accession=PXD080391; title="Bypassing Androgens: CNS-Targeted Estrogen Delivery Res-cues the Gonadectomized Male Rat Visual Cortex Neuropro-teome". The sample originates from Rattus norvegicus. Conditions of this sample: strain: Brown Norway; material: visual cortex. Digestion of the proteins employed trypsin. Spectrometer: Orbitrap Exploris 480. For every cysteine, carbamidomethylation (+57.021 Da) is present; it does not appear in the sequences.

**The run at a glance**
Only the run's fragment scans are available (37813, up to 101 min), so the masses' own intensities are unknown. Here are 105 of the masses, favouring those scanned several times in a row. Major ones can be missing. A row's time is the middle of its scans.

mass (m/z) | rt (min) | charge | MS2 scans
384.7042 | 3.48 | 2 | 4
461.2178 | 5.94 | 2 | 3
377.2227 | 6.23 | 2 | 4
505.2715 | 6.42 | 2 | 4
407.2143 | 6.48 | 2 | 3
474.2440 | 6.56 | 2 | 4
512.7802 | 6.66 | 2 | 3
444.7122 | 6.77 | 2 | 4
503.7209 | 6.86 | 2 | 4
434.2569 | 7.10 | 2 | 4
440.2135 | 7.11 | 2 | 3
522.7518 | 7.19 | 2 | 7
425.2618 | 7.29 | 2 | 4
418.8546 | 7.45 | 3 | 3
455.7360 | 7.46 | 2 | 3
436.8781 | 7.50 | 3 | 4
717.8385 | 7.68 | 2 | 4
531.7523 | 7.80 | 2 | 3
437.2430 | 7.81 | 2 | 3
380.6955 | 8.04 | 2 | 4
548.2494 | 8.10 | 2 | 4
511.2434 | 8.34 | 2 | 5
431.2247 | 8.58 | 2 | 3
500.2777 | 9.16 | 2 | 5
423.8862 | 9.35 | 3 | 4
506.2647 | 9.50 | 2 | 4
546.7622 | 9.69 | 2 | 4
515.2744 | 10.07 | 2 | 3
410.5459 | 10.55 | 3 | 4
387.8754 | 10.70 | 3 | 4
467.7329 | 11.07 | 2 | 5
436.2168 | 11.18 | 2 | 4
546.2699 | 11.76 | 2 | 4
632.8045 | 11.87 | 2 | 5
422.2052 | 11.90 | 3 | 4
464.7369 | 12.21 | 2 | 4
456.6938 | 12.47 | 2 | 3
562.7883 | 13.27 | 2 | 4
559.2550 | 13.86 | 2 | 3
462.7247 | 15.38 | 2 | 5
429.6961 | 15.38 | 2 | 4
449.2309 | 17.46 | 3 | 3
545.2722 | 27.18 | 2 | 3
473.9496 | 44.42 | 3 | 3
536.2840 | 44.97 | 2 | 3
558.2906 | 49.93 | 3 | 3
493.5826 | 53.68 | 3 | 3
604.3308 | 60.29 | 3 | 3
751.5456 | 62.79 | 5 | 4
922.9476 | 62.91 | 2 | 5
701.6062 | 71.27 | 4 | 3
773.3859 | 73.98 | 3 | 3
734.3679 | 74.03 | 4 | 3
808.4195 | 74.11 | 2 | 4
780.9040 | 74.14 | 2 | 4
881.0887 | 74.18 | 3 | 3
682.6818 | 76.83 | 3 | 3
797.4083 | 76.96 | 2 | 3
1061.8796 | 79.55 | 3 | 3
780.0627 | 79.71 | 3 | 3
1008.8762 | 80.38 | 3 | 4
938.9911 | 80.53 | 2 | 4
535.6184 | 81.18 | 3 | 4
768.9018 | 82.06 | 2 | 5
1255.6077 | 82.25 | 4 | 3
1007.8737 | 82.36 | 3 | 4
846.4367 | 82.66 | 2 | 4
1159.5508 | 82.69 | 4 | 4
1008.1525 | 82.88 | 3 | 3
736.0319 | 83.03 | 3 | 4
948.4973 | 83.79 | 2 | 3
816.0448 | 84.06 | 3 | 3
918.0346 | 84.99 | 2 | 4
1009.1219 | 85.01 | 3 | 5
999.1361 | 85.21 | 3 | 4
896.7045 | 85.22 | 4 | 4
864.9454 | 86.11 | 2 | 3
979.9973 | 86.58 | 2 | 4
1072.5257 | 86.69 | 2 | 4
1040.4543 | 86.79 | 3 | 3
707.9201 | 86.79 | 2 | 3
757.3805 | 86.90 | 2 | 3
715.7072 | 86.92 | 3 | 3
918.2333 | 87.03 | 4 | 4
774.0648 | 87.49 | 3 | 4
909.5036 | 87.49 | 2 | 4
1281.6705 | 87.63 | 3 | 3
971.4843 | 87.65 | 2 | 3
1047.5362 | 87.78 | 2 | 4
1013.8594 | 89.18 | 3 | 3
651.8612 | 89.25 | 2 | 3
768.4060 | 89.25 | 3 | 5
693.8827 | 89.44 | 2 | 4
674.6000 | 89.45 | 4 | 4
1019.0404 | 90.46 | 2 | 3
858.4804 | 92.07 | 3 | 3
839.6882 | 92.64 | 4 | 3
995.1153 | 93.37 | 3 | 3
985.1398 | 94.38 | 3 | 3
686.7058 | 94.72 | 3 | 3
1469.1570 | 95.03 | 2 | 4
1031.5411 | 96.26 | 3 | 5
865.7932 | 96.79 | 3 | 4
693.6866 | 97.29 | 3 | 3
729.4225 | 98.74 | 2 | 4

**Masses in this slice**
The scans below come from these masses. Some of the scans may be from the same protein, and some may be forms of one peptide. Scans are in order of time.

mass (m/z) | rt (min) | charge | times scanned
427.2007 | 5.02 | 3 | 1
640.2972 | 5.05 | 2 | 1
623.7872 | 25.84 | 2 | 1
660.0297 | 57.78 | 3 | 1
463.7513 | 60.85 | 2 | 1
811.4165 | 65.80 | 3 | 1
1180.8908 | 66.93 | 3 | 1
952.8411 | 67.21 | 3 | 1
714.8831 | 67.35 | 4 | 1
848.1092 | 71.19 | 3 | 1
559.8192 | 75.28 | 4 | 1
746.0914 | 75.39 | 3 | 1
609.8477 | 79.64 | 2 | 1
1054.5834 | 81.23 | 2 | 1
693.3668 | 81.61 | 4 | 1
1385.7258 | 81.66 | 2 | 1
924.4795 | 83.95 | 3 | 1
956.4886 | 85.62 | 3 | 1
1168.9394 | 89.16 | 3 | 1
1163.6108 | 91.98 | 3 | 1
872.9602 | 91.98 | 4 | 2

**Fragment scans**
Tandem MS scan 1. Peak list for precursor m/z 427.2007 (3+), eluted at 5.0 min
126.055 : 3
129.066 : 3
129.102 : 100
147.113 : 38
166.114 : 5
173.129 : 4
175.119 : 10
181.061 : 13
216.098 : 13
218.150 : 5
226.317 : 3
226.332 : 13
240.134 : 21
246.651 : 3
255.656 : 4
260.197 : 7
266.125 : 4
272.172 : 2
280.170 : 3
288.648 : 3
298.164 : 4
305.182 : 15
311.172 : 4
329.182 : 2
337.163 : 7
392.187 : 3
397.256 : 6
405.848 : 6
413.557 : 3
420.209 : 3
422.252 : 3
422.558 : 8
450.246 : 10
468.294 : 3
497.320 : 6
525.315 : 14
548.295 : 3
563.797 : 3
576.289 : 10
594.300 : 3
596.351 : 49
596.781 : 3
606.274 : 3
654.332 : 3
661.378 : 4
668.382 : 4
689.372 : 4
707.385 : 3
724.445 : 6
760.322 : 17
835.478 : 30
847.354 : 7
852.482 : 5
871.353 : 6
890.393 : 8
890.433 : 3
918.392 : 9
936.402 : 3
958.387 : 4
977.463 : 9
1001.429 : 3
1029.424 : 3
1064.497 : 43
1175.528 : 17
Peak labels:
147.113 y(1)
218.150 y(2)
305.182 y(3)
420.209 y(4)
606.274 y(6)
890.433 y(8)
977.463 y(9)
1064.497 y(10)
596.781 y(11)^2
216.098 b(2)
129.102 y(1)-18
266.125 y(5)-18^2
1175.528 y(11)-17
958.387 b(9)-17
Interpretation: SQSSQRGEDSAK (99%)
From: Adenylate kinase 5 (Ak5, A0A8I6GL77)

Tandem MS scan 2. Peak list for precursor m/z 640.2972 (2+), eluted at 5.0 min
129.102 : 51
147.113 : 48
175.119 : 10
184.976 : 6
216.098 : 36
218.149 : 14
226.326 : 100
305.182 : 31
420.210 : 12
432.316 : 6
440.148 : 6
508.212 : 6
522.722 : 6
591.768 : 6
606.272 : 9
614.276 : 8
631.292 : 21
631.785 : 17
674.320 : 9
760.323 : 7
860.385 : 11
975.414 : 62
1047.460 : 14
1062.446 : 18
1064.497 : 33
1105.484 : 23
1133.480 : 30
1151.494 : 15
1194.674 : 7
Same neutral mass as scan 1, at another charge and at about the same time. Recurring here: that scan's b(2), y(1), y(2), y(3), y(4), y(6) and y(10).
Peak labels:
147.113 y(1)
218.149 y(2)
305.182 y(3)
420.210 y(4)
606.272 y(6)
1064.497 y(10)
216.098 b(2)
674.320 b(6)
860.385 b(8)
975.414 b(9)
1062.446 b(10)
1133.480 b(11)
129.102 y(1)-18
522.722 b(10)-18^2
1105.484 a(11)
631.292 prec-18^2
631.785 prec-17^2
Interpretation: SQSSQRGEDSAK (99%)
From: Adenylate kinase 5 (Ak5, A0A8I6GL77)

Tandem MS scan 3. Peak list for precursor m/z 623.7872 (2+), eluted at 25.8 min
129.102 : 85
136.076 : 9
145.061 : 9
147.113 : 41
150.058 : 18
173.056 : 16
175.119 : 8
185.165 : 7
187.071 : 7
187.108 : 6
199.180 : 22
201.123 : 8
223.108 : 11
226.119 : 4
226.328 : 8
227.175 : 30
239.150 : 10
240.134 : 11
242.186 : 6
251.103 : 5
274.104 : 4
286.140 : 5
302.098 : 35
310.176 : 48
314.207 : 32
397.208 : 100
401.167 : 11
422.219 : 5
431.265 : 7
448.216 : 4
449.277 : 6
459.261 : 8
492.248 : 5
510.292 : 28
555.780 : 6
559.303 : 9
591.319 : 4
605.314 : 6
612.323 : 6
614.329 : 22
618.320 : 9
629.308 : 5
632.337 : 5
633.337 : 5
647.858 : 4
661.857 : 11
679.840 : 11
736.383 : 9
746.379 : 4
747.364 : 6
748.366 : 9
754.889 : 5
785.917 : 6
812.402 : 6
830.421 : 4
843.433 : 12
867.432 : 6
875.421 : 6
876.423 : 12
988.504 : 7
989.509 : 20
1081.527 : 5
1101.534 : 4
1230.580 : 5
Peak labels:
175.119 y(1)
448.216 y(4)
618.320 y(6)
746.379 y(7)
843.433 y(8)
422.219 y(8)^2
Interpretation: SSDNPQGLSEGR (90%)
From: Microtubule-associated protein (Map2, A0A8I6GHK9)
Probably co-isolated: QKLQDETNLR, 2+, precursor 622.83. Ions: y(5) 632.337, y(6) 747.364, y(7) 875.421, y(8) 988.504

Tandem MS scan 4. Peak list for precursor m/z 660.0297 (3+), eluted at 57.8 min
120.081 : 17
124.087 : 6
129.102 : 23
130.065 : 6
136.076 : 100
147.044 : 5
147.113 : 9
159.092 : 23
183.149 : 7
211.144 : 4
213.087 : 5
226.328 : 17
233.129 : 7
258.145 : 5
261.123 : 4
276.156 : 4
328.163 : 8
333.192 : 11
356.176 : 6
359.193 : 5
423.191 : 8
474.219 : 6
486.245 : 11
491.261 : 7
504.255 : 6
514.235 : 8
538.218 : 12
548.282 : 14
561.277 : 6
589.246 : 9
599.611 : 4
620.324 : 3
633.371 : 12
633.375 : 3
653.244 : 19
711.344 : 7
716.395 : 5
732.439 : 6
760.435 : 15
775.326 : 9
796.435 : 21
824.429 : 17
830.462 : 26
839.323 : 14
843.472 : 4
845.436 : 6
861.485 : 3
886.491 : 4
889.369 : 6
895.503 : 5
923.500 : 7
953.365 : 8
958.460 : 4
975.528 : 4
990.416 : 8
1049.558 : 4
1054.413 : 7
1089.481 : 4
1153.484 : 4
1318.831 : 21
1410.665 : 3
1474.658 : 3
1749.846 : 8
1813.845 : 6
Peak labels:
147.113 y(1)
276.156 y(2)
620.324 y(5)
830.462 y(7)
886.491 b(8)
1049.558 b(9)
129.102 y(1)-18
258.145 y(2)-18
474.219 TDKE internal
136.076 immonium Y
Interpretation: MKPLM[Oxidation]GVIYVPLTDKEK (50%) or M[Oxidation]KPLMGVIYVPLTDKEK (35%)
Positional isomers that this scan does not fully resolve.
From: Protein-L-isoaspartate(D-aspartate) O-methyltransferase (Pcmt1, P22062)

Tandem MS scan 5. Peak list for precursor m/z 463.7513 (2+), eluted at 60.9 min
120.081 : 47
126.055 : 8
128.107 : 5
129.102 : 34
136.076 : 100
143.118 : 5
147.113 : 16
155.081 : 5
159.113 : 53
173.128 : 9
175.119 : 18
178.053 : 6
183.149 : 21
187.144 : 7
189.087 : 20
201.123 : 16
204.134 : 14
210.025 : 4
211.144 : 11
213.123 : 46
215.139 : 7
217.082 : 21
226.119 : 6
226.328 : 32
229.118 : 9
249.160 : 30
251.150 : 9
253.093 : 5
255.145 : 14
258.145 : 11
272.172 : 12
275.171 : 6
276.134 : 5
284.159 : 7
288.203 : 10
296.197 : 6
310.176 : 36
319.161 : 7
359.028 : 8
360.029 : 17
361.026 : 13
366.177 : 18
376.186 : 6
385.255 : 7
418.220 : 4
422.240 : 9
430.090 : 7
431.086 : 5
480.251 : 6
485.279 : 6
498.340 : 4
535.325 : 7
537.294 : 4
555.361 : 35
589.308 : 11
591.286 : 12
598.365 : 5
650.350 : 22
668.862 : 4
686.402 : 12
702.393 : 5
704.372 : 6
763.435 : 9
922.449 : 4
Peak labels:
147.113 y(1)
275.171 y(2)
422.240 y(3)
535.325 y(4)
650.350 y(5)
763.435 y(6)
129.102 y(1)-18
258.145 y(2)-17
249.160 a(2)
376.186 DLF internal
120.081 immonium F
136.076 immonium Y
Interpretation: YLDLFQK (99%)
From: Exostosin-like 2 (Extl2, F7F8T0)
Probably co-isolated: LHDPQLMGIIPR, 3+, precursor 463.93. Ions: y(1) 175.119, b(2) 251.150, y(2) 272.172, b(3) 366.177, y(3) 385.255, y(4) 498.340, y(5) 555.361, b(5) 591.286, y(6) 686.402, b(6) 704.372

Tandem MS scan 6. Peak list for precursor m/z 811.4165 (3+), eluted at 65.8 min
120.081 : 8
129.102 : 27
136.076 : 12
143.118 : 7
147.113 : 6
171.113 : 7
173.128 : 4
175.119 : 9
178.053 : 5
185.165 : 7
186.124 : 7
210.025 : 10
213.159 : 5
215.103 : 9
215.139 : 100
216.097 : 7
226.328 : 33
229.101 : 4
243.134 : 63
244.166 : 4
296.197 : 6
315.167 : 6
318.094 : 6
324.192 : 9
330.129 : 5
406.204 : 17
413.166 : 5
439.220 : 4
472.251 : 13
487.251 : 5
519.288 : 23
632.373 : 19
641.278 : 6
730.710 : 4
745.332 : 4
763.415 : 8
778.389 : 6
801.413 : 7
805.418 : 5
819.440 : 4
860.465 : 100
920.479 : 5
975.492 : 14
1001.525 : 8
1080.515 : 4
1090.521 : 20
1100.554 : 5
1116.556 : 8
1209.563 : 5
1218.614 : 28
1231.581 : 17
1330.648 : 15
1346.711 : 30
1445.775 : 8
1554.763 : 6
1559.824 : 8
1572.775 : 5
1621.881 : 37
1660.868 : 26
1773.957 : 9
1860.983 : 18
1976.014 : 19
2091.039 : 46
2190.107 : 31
Peak labels:
175.119 y(1)
406.204 y(4)
519.288 y(5)
632.373 y(6)
763.415 y(7)
860.465 y(8)
975.492 y(9)
1090.521 y(10)
1218.614 y(11)
1346.711 y(12)
1445.775 y(13)
1559.824 y(14)
1660.868 y(15)
1773.957 y(16)
1860.983 y(17)
1976.014 y(18)
2091.039 y(19)
2190.107 y(20)
730.710 y(20)^3
243.134 b(2)
1572.775 b(14)
324.192 b(3)-18
439.220 b(4)-18
641.278 b(6)-18
1554.763 b(14)-18
215.139 a(2)
805.418 prec-18^3
185.165 LV-28 internal
213.159 LV internal
215.103 VD internal
216.097 TN internal
229.101 PM internal
315.167 TNV internal
318.094 DDS internal
330.129 VDD internal
487.251 KKDD internal
Interpretation: ELVDDSITNVKKDDPMLLSSGR (99%)
From: Protein-L-isoaspartate(D-aspartate) O-methyltransferase (Pcmt1, P22062)

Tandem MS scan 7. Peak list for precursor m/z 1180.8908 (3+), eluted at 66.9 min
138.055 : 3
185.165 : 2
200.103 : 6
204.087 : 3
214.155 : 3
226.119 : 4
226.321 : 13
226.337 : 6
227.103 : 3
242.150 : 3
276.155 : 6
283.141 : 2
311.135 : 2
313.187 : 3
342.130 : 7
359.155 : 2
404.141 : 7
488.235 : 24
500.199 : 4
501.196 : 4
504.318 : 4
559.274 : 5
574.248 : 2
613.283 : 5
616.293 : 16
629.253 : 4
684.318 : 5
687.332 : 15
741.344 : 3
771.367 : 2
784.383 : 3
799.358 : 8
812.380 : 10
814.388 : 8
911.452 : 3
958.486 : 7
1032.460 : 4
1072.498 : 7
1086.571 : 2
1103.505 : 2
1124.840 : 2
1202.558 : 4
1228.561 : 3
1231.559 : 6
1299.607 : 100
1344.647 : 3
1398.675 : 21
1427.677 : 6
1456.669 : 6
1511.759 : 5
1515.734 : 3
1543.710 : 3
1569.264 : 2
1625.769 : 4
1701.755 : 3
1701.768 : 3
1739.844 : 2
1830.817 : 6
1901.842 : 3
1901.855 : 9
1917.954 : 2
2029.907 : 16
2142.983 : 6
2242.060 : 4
Peak labels:
276.155 y(2)
488.235 y(4)
559.274 y(5)
616.293 y(6)
687.332 y(7)
958.486 y(10)
1202.558 y(12)
1299.607 y(13)
1398.675 y(14)
1511.759 y(15)
1569.264 y(31)^2
404.141 b(4)
501.196 b(5)
629.253 b(6)
799.358 b(8)
1228.561 b(12)
1456.669 b(14)
1543.710 b(15)
1701.768 b(17)
1830.817 b(18)
1901.842 b(19)
2029.907 b(20)
2142.983 b(21)
2242.060 b(22)
1427.677 b(28)^2
911.452 y(18)-18^2
771.367 a(8)
200.103 AQ internal
214.155 QI-28 internal
226.119 PQ internal
227.103 PE internal
242.150 QI internal
283.141 PQG internal
313.187 AQI internal
342.130 PED internal
359.155 SAEA internal
500.199 PEDSA internal
613.283 PEDSAL internal
Interpretation: SSDNPQGLSEGRVESSAEAQIVPEDSALAGAPDEK (99%)
From: Microtubule-associated protein (Map2, A0A8I6GHK9)

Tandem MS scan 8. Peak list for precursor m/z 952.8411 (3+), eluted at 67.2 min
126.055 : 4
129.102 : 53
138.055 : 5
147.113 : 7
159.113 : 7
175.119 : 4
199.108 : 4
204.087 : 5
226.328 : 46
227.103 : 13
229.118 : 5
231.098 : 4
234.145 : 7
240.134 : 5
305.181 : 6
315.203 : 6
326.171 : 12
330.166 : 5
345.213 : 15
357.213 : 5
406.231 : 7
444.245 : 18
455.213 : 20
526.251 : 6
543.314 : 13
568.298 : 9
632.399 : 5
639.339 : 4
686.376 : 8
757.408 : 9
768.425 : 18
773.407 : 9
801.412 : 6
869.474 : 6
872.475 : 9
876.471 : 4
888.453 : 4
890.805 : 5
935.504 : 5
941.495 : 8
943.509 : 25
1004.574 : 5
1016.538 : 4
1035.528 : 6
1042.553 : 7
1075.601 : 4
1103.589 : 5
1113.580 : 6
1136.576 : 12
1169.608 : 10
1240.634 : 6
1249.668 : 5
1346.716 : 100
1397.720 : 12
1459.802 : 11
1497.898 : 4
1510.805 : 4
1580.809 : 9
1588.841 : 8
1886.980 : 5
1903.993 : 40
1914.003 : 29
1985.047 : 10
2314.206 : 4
Peak labels:
147.113 y(1)
234.145 y(2)
305.181 y(3)
406.231 y(4)
632.399 y(6)
876.471 y(8)
1004.574 y(9)
1075.601 y(10)
1249.668 y(12)
1346.716 y(13)
1459.802 y(14)
1588.841 y(15)
1914.003 y(18)
1985.047 y(19)
1042.553 y(20)^2
2314.206 y(22)
890.805 y(25)^3
315.203 b(3)
444.245 b(4)
543.314 b(5)
773.407 b(7)
872.475 b(8)
943.509 b(9)
1169.608 b(11)
1397.720 b(13)
1510.805 b(14)
129.102 y(1)-18
159.113 a(2)
199.108 PE-28 internal
227.103 PE internal
229.118 EV internal
231.098 TE internal
326.171 PEV internal
330.166 EVT internal
357.213 VKE internal
455.213 PEVE internal
568.298 PEVEI internal
Interpretation: SVKEVTEVAPEVEIPSSAKEDLLTASK (99%)
From: Microtubule-associated protein (Map2, A0A8I6GHK9)

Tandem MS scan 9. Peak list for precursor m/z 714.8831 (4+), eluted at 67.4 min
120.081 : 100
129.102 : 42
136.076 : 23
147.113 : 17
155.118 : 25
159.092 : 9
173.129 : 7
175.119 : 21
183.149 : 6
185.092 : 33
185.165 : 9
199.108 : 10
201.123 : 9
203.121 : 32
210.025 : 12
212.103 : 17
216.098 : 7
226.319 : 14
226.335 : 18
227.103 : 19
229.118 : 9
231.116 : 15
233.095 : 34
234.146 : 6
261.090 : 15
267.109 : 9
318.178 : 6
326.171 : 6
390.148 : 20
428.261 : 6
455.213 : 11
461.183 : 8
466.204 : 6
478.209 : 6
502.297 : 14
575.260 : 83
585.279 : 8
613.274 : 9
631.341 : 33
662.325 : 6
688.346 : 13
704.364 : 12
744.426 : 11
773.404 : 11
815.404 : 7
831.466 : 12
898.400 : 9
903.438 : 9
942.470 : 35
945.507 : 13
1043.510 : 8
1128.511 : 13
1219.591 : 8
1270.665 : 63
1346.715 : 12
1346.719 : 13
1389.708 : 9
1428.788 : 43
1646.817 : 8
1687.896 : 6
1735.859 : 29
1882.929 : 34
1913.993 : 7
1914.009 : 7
Same neutral mass as scan 8, in a different charge state and at about the same time. The peaks in common include that scan's b(7), y(1), y(2), y(13) and y(18).
Peak labels:
147.113 y(1)
234.146 y(2)
1346.715 y(13)
1914.009 y(18)
773.404 b(7)
129.102 y(1)-18
Interpretation: SVKEVTEVAPEVEIPSSAKEDLLTASK (60%)
From: Microtubule-associated protein (Map2, A0A8I6GHK9), if the peptide is right

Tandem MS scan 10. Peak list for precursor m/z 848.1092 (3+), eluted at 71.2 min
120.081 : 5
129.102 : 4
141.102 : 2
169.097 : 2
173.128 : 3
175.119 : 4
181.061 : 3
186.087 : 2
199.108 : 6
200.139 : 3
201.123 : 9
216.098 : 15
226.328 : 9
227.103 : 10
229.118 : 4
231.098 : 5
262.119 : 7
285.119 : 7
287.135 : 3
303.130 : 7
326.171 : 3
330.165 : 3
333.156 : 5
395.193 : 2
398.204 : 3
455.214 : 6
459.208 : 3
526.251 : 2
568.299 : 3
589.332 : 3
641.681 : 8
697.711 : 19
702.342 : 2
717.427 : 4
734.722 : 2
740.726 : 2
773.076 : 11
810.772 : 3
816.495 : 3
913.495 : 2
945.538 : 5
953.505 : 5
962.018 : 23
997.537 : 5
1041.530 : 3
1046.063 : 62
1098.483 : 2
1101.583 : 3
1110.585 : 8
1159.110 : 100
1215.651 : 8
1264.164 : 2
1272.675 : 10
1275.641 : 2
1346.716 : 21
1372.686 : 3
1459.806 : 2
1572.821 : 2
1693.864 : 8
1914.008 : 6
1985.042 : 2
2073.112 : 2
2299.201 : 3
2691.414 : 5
Compared with scan 8, the neutral mass is about 314.20 Da lighter. Shared peaks include scan 8's y(13), y(14), y(18) and y(19). Moved by the same mass: scan 8's b(5) to 229.118 (b(2) here), b(7) to 459.208 (b(4) here).
Peak labels:
1346.716 y(13)
1459.806 y(14)
1914.008 y(18)
1985.042 y(19)
229.118 b(2)
330.165 b(3)
459.208 b(4)
129.102 y(1)-18
1275.641 b(12)-18
201.123 a(2)
Interpretation: EVTEVAPEVEIPSSAKEDLLTASK (90%)
From: Microtubule-associated protein (Map2, A0A8I6GHK9)
Probably co-isolated: SQSLTNAFNLPEPAPPRPSLSQDEVKAETIR, 4+, precursor 848.94. Ions: y(1) 175.119, b(2) 216.098, b(3) 303.130, y(5) 589.332, b(7) 702.342, y(6) 717.427, y(7) 816.495, y(8) 945.538, y(14) 1572.821, y(24) 2691.414

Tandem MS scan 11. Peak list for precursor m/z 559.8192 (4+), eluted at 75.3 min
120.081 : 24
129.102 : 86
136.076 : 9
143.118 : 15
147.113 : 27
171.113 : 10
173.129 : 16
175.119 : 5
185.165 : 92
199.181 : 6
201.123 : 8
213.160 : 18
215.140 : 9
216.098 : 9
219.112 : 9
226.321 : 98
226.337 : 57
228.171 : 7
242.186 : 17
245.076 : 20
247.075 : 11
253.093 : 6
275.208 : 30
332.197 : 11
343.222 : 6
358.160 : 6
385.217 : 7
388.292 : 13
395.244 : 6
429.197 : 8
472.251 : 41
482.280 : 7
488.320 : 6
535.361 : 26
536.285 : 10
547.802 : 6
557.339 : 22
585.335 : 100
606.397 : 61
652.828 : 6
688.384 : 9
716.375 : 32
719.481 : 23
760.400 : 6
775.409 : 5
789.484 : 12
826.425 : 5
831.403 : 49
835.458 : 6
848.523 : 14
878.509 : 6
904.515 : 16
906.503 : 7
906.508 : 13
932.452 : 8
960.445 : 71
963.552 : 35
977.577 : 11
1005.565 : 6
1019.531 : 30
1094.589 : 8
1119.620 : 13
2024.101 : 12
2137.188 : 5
Peak labels:
147.113 y(1)
275.208 y(2)
488.320 y(4)
789.484 y(7)
395.244 y(7)^2
904.515 y(8)
1019.531 y(9)
2024.101 y(18)
2137.188 y(19)
213.160 b(2)
1005.565 b(9)
129.102 y(1)-18
185.165 a(2)
242.186 a(3)
977.577 a(9)
Interpretation: VIGIDHIKELVDDSITNVKK (90%)
From: Protein-L-isoaspartate(D-aspartate) O-methyltransferase (Pcmt1, P22062)

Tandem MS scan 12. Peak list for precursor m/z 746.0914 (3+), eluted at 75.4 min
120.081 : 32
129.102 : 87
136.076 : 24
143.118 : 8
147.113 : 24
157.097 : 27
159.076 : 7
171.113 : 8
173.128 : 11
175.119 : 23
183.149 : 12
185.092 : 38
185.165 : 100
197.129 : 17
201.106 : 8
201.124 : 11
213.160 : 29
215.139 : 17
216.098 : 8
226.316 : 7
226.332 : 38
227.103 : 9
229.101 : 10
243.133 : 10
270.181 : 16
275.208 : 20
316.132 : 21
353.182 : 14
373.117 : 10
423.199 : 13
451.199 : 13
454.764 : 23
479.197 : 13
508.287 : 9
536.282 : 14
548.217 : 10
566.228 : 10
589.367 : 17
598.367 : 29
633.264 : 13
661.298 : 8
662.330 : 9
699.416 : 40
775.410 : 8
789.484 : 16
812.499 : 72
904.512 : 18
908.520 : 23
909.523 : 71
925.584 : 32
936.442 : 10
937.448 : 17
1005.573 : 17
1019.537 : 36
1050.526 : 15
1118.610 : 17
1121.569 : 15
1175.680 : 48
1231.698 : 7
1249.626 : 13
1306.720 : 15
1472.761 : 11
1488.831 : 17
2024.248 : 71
The same neutral mass as scan 11, at another charge and at about the same time. Shared peaks include that scan's b(2), b(9), y(1), y(2), y(7), y(8) and y(9).
Peak labels:
147.113 y(1)
275.208 y(2)
589.367 y(5)
789.484 y(7)
904.512 y(8)
1019.537 y(9)
1118.610 y(10)
1231.698 y(11)
1488.831 y(13)
213.160 b(2)
270.181 b(3)
1005.573 b(9)
129.102 y(1)-18
185.165 a(2)
423.199 GIDH internal
508.287 HIKE internal
Interpretation: VIGIDHIKELVDDSITNVKK (99%)
From: Protein-L-isoaspartate(D-aspartate) O-methyltransferase (Pcmt1, P22062)

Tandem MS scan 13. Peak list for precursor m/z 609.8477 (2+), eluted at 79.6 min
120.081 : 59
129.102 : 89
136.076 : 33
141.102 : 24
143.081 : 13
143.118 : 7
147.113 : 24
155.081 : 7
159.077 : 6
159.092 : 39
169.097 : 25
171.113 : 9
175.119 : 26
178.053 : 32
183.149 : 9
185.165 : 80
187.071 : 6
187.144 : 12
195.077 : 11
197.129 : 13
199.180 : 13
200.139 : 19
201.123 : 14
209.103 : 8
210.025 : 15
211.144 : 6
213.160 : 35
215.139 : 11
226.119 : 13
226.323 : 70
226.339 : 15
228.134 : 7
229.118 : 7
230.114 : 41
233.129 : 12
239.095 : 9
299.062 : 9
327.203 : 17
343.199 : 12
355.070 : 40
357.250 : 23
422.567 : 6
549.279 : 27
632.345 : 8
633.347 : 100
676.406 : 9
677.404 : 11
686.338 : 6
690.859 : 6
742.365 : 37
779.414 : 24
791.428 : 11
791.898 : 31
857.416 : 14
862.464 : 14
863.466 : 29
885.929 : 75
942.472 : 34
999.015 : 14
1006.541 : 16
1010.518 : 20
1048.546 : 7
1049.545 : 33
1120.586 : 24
Peak labels:
147.113 y(1)
357.250 y(3)
632.345 y(6)
779.414 y(7)
1006.541 y(9)
213.160 b(2)
327.203 b(3)
129.102 y(1)-18
942.472 b(9)-17
185.165 a(2)
120.081 immonium F
Interpretation: LVNIFSGMPLK (99%)
From: Exostosin-like 2 (Extl2, F7F8T0)

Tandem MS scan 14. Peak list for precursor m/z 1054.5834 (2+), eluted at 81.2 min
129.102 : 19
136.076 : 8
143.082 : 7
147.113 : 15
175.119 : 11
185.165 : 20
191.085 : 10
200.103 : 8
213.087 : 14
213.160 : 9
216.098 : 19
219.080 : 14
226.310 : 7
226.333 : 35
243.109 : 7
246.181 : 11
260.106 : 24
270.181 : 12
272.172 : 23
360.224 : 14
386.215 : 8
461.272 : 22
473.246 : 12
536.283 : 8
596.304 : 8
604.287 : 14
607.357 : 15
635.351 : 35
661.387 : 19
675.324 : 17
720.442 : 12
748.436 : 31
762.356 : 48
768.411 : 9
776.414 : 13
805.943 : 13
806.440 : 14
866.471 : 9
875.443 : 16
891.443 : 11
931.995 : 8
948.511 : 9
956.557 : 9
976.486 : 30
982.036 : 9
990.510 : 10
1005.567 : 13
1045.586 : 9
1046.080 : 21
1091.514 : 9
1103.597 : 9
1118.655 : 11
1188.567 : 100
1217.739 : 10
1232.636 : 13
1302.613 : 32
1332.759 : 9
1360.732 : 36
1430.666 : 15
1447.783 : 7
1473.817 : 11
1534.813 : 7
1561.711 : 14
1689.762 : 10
Relative to scan 11, this peptide measures about 128.10 Da lighter. Shared peaks include that scan's b(2), b(9) and y(1). Moved by the same mass: that scan's y(4) to 360.224 (y(3) here), y(7) to 661.387 (y(6) here), y(8) to 776.414 (y(7) here), y(9) to 891.443 (y(8) here).
Peak labels:
147.113 y(1)
246.181 y(2)
360.224 y(3)
461.272 y(4)
661.387 y(6)
776.414 y(7)
891.443 y(8)
990.510 y(9)
1103.597 y(10)
1232.636 y(11)
1360.732 y(12)
1473.817 y(13)
805.943 y(14)^2
948.511 y(17)^2
213.160 b(2)
270.181 b(3)
635.351 b(6)
748.436 b(7)
1005.567 b(9)
1118.655 b(10)
1332.759 b(12)
1447.783 b(13)
1534.813 b(14)
931.995 b(17)^2
129.102 y(1)-18
185.165 a(2)
607.357 a(6)
720.442 a(7)
1045.586 prec-18^2
216.098 TN internal
806.440 y(14)^2 isotope
1046.080 prec-18^2 isotope
Interpretation: VIGIDHIKELVDDSITNVK (99%)
From: Protein-L-isoaspartate(D-aspartate) O-methyltransferase (Pcmt1, P22062)
Probably co-isolated: SMMQSLSQNPDLAAQMQNPDTLSAMSNPR, 3+, precursor 1055.15. Ions: y(1) 175.119, b(2) 219.080, y(2) 272.172, y(3) 386.215, y(4) 473.246, y(5) 604.287, y(6) 675.324, y(7) 762.356, y(8) 875.443, y(9) 976.486, y(10) 1091.514, y(11) 1188.567, y(12) 1302.613, y(13) 1430.666, y(14) 1561.711, y(15) 1689.762

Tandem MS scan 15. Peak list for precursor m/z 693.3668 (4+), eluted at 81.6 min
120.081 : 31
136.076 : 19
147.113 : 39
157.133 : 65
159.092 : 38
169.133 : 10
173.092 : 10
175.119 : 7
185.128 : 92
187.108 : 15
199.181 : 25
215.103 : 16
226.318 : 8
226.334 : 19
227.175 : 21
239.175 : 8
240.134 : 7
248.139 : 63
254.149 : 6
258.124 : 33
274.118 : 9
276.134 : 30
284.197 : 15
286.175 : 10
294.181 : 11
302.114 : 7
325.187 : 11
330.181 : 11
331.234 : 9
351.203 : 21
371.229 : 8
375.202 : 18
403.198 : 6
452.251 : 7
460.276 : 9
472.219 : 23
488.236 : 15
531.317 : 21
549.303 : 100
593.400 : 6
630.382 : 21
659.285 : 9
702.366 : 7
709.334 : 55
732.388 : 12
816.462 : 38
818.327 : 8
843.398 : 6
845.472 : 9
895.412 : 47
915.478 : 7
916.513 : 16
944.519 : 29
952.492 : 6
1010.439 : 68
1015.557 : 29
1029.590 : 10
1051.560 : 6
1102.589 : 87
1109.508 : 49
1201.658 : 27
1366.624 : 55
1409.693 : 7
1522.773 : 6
Peak labels:
147.113 y(1)
1409.693 y(12)
1522.773 y(13)
227.175 b(2)
593.400 b(6)
187.108 y(4)-17^2
488.236 y(5)-17
199.181 a(2)
136.076 immonium Y
Interpretation: LILPVGPAGGNQMLEQYDKLQDGSVK (60%)
From: Protein-L-isoaspartate(D-aspartate) O-methyltransferase (Pcmt1, P22062), if the peptide is right
Probably co-isolated: ALVSAQWVAEALK, 2+, precursor 693.39. Ions: b(2) 185.128, b(3) 284.197, y(3) 331.234, b(4) 371.229, y(4) 460.276, y(5) 531.317, y(6) 630.382, y(7) 816.462, y(8) 944.519, y(9) 1015.557, y(10) 1102.589, y(11) 1201.658

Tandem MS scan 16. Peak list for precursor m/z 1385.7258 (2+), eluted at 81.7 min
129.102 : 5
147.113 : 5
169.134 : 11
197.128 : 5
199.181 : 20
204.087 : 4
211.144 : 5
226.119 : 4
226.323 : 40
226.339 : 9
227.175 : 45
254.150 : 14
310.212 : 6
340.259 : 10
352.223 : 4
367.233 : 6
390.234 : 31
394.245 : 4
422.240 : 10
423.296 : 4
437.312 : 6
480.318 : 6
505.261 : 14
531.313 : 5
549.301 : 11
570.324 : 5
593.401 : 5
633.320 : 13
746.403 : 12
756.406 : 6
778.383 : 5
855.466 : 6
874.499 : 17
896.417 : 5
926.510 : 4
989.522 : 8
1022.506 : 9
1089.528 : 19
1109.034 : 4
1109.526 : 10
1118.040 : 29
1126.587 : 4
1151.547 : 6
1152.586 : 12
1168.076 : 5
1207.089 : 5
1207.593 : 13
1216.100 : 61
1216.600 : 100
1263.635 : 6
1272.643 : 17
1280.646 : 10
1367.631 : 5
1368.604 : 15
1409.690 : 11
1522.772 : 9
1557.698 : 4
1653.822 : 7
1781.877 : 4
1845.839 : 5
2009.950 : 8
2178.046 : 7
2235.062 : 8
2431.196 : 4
Peak labels:
147.113 y(1)
390.234 y(4)
505.261 y(5)
633.320 y(6)
746.403 y(7)
874.499 y(8)
989.522 y(9)
1152.586 y(10)
1280.646 y(11)
1409.690 y(12)
1522.772 y(13)
1653.822 y(14)
1781.877 y(15)
2009.950 y(18)
2178.046 y(20)
1089.528 y(20)^2
2235.062 y(21)
1118.040 y(21)^2
2431.196 y(23)
1216.100 y(23)^2
1272.643 y(24)^2
227.175 b(2)
340.259 b(3)
437.312 b(4)
593.401 b(6)
129.102 y(1)-18
1109.034 y(21)-18^2
1109.526 y(21)-17^2
1207.089 y(23)-18^2
1207.593 y(23)-17^2
199.181 a(2)
169.134 PV-28 internal
197.128 PV internal
211.144 LP internal
226.119 GPA internal
254.150 PVG internal
310.212 LPV internal
367.233 LPVG internal
422.240 PVGPA internal
423.296 ILPV internal
1216.600 y(23)^2 isotope
Interpretation: LILPVGPAGGNQMLEQYDKLQDGSVK (99%)
From: Protein-L-isoaspartate(D-aspartate) O-methyltransferase (Pcmt1, P22062)

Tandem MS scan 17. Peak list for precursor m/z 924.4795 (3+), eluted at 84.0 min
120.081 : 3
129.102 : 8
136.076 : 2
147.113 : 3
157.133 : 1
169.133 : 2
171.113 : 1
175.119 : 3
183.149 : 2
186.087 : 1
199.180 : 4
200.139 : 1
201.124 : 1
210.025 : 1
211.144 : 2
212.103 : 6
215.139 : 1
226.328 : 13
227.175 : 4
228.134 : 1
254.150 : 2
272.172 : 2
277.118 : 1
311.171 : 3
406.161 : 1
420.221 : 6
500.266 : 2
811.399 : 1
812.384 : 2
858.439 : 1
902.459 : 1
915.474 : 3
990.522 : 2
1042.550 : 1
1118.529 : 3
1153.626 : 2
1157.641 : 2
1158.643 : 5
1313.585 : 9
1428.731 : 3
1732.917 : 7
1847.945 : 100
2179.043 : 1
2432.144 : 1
Peak labels:
147.113 y(1)
990.522 y(9)
2179.043 y(20)
1118.529 y(21)^2
2432.144 y(23)
811.399 y(23)^3
227.175 b(2)
129.102 y(1)-18
199.180 a(2)
136.076 immonium Y
Interpretation: LILPVGPAGGNQMLEQYDKLQ[Deamidated]DGSVK (30%) or LILPVGPAGGN[Deamidated]QMLEQYDKLQDGSVK (15%)
Positional isomers that this scan does not fully resolve.
From: Protein-L-isoaspartate(D-aspartate) O-methyltransferase (Pcmt1, P22062), if the peptide is right

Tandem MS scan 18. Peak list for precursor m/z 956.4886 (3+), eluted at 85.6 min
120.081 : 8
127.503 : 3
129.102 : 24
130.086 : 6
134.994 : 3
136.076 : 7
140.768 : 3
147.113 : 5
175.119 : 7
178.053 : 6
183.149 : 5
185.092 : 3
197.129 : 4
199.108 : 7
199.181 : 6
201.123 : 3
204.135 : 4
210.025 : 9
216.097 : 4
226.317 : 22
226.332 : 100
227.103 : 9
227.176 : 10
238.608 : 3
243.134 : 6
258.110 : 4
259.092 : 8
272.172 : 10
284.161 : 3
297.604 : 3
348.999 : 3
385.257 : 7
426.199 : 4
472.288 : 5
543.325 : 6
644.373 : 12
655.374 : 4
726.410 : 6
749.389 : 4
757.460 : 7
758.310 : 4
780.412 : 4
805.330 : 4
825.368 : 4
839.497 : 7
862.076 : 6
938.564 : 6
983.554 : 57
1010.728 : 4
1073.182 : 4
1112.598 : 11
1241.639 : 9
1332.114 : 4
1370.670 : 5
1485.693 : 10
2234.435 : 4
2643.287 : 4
Peak labels:
175.119 y(1)
272.172 y(2)
385.257 y(3)
472.288 y(4)
543.325 y(5)
644.373 y(6)
757.460 y(7)
983.554 y(9)
1112.598 y(10)
1241.639 y(11)
1370.670 y(12)
1485.693 y(13)
655.374 b(6)
726.410 b(7)
839.497 b(8)
749.389 b(14)^2
Interpretation: IKQADVALLEETADEEEPELTASLPR (99%)
From: E3 ubiquitin-protein ligase TRIM32 (Trim32, Q66H79)

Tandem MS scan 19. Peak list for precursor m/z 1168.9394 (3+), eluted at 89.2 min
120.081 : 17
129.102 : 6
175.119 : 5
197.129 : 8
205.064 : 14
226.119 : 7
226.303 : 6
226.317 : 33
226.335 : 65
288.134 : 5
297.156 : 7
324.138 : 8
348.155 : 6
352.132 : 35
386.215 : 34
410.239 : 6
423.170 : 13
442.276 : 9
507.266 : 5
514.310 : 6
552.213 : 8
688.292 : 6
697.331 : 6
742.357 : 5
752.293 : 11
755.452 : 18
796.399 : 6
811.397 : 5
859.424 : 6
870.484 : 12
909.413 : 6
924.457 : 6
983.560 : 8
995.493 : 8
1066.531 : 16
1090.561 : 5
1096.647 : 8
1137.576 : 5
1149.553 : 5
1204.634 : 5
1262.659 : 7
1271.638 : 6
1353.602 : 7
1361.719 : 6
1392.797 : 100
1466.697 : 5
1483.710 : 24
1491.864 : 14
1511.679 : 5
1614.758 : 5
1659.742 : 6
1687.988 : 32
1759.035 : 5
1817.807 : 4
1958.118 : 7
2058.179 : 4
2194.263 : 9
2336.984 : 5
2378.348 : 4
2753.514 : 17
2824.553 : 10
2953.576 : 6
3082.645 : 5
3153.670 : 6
Peak labels:
175.119 y(1)
386.215 y(4)
514.310 y(5)
755.452 y(7)
870.484 y(8)
983.560 y(9)
1096.647 y(10)
1392.797 y(13)
1491.864 y(14)
1687.988 y(16)
1759.035 y(17)
1958.118 y(20)
2194.263 y(22)
2378.348 y(24)
2753.514 y(27)
2824.553 y(28)
2953.576 y(29)
3082.645 y(30)
3153.670 y(31)
205.064 b(2)
352.132 b(3)
423.170 b(4)
552.213 b(5)
752.293 b(7)
1817.807 b(18)
909.413 b(18)^2
288.134 b(3)-64
688.292 b(7)-64
324.138 a(3)
197.129 PV internal
226.119 PQ internal
297.156 PQA internal
348.155 FAE internal
410.239 PQAL internal
697.331 PYDAIH internal
120.081 immonium F
Interpretation: M[Oxidation]GFAEEAPYDAIHVGAAAPVVPQALIDQLKPGGR (99%)
From: Protein-L-isoaspartate(D-aspartate) O-methyltransferase (Pcmt1, P22062)

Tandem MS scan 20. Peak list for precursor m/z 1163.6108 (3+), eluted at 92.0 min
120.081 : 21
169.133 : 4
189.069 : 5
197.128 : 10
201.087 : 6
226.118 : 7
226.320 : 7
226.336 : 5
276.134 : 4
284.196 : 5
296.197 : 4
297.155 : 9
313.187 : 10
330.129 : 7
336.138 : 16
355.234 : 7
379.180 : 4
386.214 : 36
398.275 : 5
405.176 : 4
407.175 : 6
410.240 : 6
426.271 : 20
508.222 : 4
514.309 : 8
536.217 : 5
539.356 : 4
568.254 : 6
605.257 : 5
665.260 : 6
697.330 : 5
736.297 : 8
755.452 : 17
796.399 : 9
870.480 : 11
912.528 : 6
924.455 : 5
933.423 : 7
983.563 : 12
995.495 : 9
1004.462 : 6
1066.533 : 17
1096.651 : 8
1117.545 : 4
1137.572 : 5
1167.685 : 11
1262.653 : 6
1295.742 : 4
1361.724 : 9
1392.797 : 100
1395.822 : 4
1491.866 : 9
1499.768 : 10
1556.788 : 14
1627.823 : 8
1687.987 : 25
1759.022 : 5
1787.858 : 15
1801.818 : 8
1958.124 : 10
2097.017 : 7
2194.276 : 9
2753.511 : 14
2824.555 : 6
Relative to scan 19, this peptide measures about 15.99 Da lighter. The peaks in common include scan 19's y(10), y(13), y(14), y(16), y(17), y(20), y(27) and y(28). Shifted by that mass: scan 19's b(3) to 336.138, b(4) to 407.175, b(5) to 536.217, b(7) to 736.297, b(18) to 1801.818.
Peak labels:
386.214 y(4)
514.309 y(5)
755.452 y(7)
870.480 y(8)
983.563 y(9)
1096.651 y(10)
1167.685 y(11)
1295.742 y(12)
1392.797 y(13)
1491.866 y(14)
1687.987 y(16)
1759.022 y(17)
1958.124 y(20)
2753.511 y(27)
2824.555 y(28)
189.069 b(2)
336.138 b(3)
407.175 b(4)
536.217 b(5)
665.260 b(6)
736.297 b(7)
1801.818 b(18)
2097.017 b(21)
379.180 a(4)
508.222 a(5)
169.133 PV-28 internal
197.128 PV internal
201.087 AE internal
226.118 PQ internal
276.134 GFA internal
296.197 PVV internal
297.155 PQA internal
313.187 QAL internal
330.129 AEE internal
405.176 GFAE internal
410.240 PQAL internal
697.330 PYDAIH internal
120.081 immonium F
Interpretation: MGFAEEAPYDAIHVGAAAPVVPQALIDQLKPGGR (90%)
From: Protein-L-isoaspartate(D-aspartate) O-methyltransferase (Pcmt1, P22062)
Probably co-isolated: GLIAAICAGPTALLAHEVGFGCK, 2+, precursor 1163.61. Ions: b(3) 284.196, b(4) 355.234, b(5) 426.271, b(6) 539.356, y(5) 568.254, y(8) 933.423, y(9) 1004.462, y(10) 1117.545, y(14) 1499.768, y(15) 1556.788, y(16) 1627.823, y(17) 1787.858

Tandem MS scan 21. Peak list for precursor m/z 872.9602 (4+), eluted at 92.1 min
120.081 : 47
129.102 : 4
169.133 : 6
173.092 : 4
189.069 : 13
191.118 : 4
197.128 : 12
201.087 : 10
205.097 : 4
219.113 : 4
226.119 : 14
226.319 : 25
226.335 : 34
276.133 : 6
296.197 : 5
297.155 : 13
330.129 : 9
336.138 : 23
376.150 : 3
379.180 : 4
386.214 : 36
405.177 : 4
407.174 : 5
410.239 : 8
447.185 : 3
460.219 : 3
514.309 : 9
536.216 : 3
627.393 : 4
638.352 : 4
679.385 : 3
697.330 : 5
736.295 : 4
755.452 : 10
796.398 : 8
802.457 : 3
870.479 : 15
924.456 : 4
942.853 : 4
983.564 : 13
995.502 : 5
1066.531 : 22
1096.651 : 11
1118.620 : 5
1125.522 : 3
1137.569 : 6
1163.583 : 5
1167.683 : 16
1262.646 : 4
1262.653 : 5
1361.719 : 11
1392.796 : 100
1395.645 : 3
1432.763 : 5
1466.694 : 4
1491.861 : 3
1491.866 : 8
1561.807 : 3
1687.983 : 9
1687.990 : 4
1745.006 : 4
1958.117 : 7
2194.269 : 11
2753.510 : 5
The same neutral mass as scan 20, at another charge and at about the same time. Recurring here: scan 20's y(9), y(10), y(11), y(13), y(14), y(16), y(20) and y(27).
Peak labels:
386.214 y(4)
514.309 y(5)
627.393 y(6)
755.452 y(7)
870.479 y(8)
983.564 y(9)
1096.651 y(10)
1167.683 y(11)
1392.796 y(13)
1491.866 y(14)
1687.983 y(16)
1958.117 y(20)
2753.510 y(27)
189.069 b(2)
336.138 b(3)
407.174 b(4)
536.216 b(5)
736.295 b(7)
379.180 a(4)
169.133 PV-28 internal
173.092 AE-28 internal
191.118 FA-28 internal
197.128 PV internal
201.087 AE internal
205.097 GF internal
219.113 FA internal
226.119 PQ internal
276.133 GFA internal
296.197 PVV internal
297.155 PQA internal
330.129 AEE internal
376.150 PYD internal
405.177 GFAE internal
410.239 PQAL internal
447.185 APYD internal
638.352 PQALID internal
697.330 PYDAIH internal
120.081 immonium F
Interpretation: MGFAEEAPYDAIHVGAAAPVVPQALIDQLKPGGR (90%)
From: Protein-L-isoaspartate(D-aspartate) O-methyltransferase (Pcmt1, P22062)

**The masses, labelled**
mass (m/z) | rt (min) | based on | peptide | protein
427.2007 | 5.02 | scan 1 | SQSSQRGEDSAK | Ak5
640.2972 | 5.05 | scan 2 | SQSSQRGEDSAK | Ak5
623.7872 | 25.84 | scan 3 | SSDNPQGLSEGR | Map2
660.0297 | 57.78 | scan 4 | MKPLM[Oxidation]GVIYVPLTDKEK (site uncertain) | Pcmt1
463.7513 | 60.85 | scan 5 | YLDLFQK | Extl2
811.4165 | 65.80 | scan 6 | ELVDDSITNVKKDDPMLLSSGR | Pcmt1
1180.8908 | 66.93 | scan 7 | SSDNPQGLSEGRVESSAEAQIVPEDSALAGAPDEK | Map2
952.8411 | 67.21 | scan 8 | SVKEVTEVAPEVEIPSSAKEDLLTASK | Map2
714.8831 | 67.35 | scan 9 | SVKEVTEVAPEVEIPSSAKEDLLTASK (uncertain) | Map2, if the peptide is right
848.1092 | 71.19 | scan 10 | EVTEVAPEVEIPSSAKEDLLTASK | Map2
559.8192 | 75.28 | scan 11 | VIGIDHIKELVDDSITNVKK | Pcmt1
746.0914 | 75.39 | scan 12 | VIGIDHIKELVDDSITNVKK | Pcmt1
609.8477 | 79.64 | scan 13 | LVNIFSGMPLK | Extl2
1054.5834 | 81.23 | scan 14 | VIGIDHIKELVDDSITNVK | Pcmt1
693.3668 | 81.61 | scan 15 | LILPVGPAGGNQMLEQYDKLQDGSVK (uncertain) | Pcmt1, if the peptide is right
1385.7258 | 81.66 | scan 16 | LILPVGPAGGNQMLEQYDKLQDGSVK | Pcmt1
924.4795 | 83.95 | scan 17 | LILPVGPAGGNQMLEQYDKLQ[Deamidated]DGSVK (only a guess) | Pcmt1, if the peptide is right
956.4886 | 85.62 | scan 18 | IKQADVALLEETADEEEPELTASLPR | Trim32
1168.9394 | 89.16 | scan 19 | M[Oxidation]GFAEEAPYDAIHVGAAAPVVPQALIDQLKPGGR | Pcmt1
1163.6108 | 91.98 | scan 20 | MGFAEEAPYDAIHVGAAAPVVPQALIDQLKPGGR | Pcmt1
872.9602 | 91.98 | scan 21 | MGFAEEAPYDAIHVGAAAPVVPQALIDQLKPGGR | Pcmt1

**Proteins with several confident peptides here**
- Scans 3, 7, 8 and 10: 4 peptides of Microtubule-associated protein (Map2, A0A8I6GHK9). These scans cover residues 258-319 of its 1990 residues. Scan 9 may belong here too.
- Scans 4, 6, 11, 12, 14, 16, 19, 20 and 21: 6 peptides of Protein-L-isoaspartate(D-aspartate) O-methyltransferase (Pcmt1, P22062). These scans cover residues 106-135 and 145-221 of its 227 residues. Scans 15 and 17 may belong here too.
- Scans 5 and 13: 2 peptides of Exostosin-like 2 (Extl2, F7F8T0). These scans cover residues 223-229 and 300-310 of its 330 residues.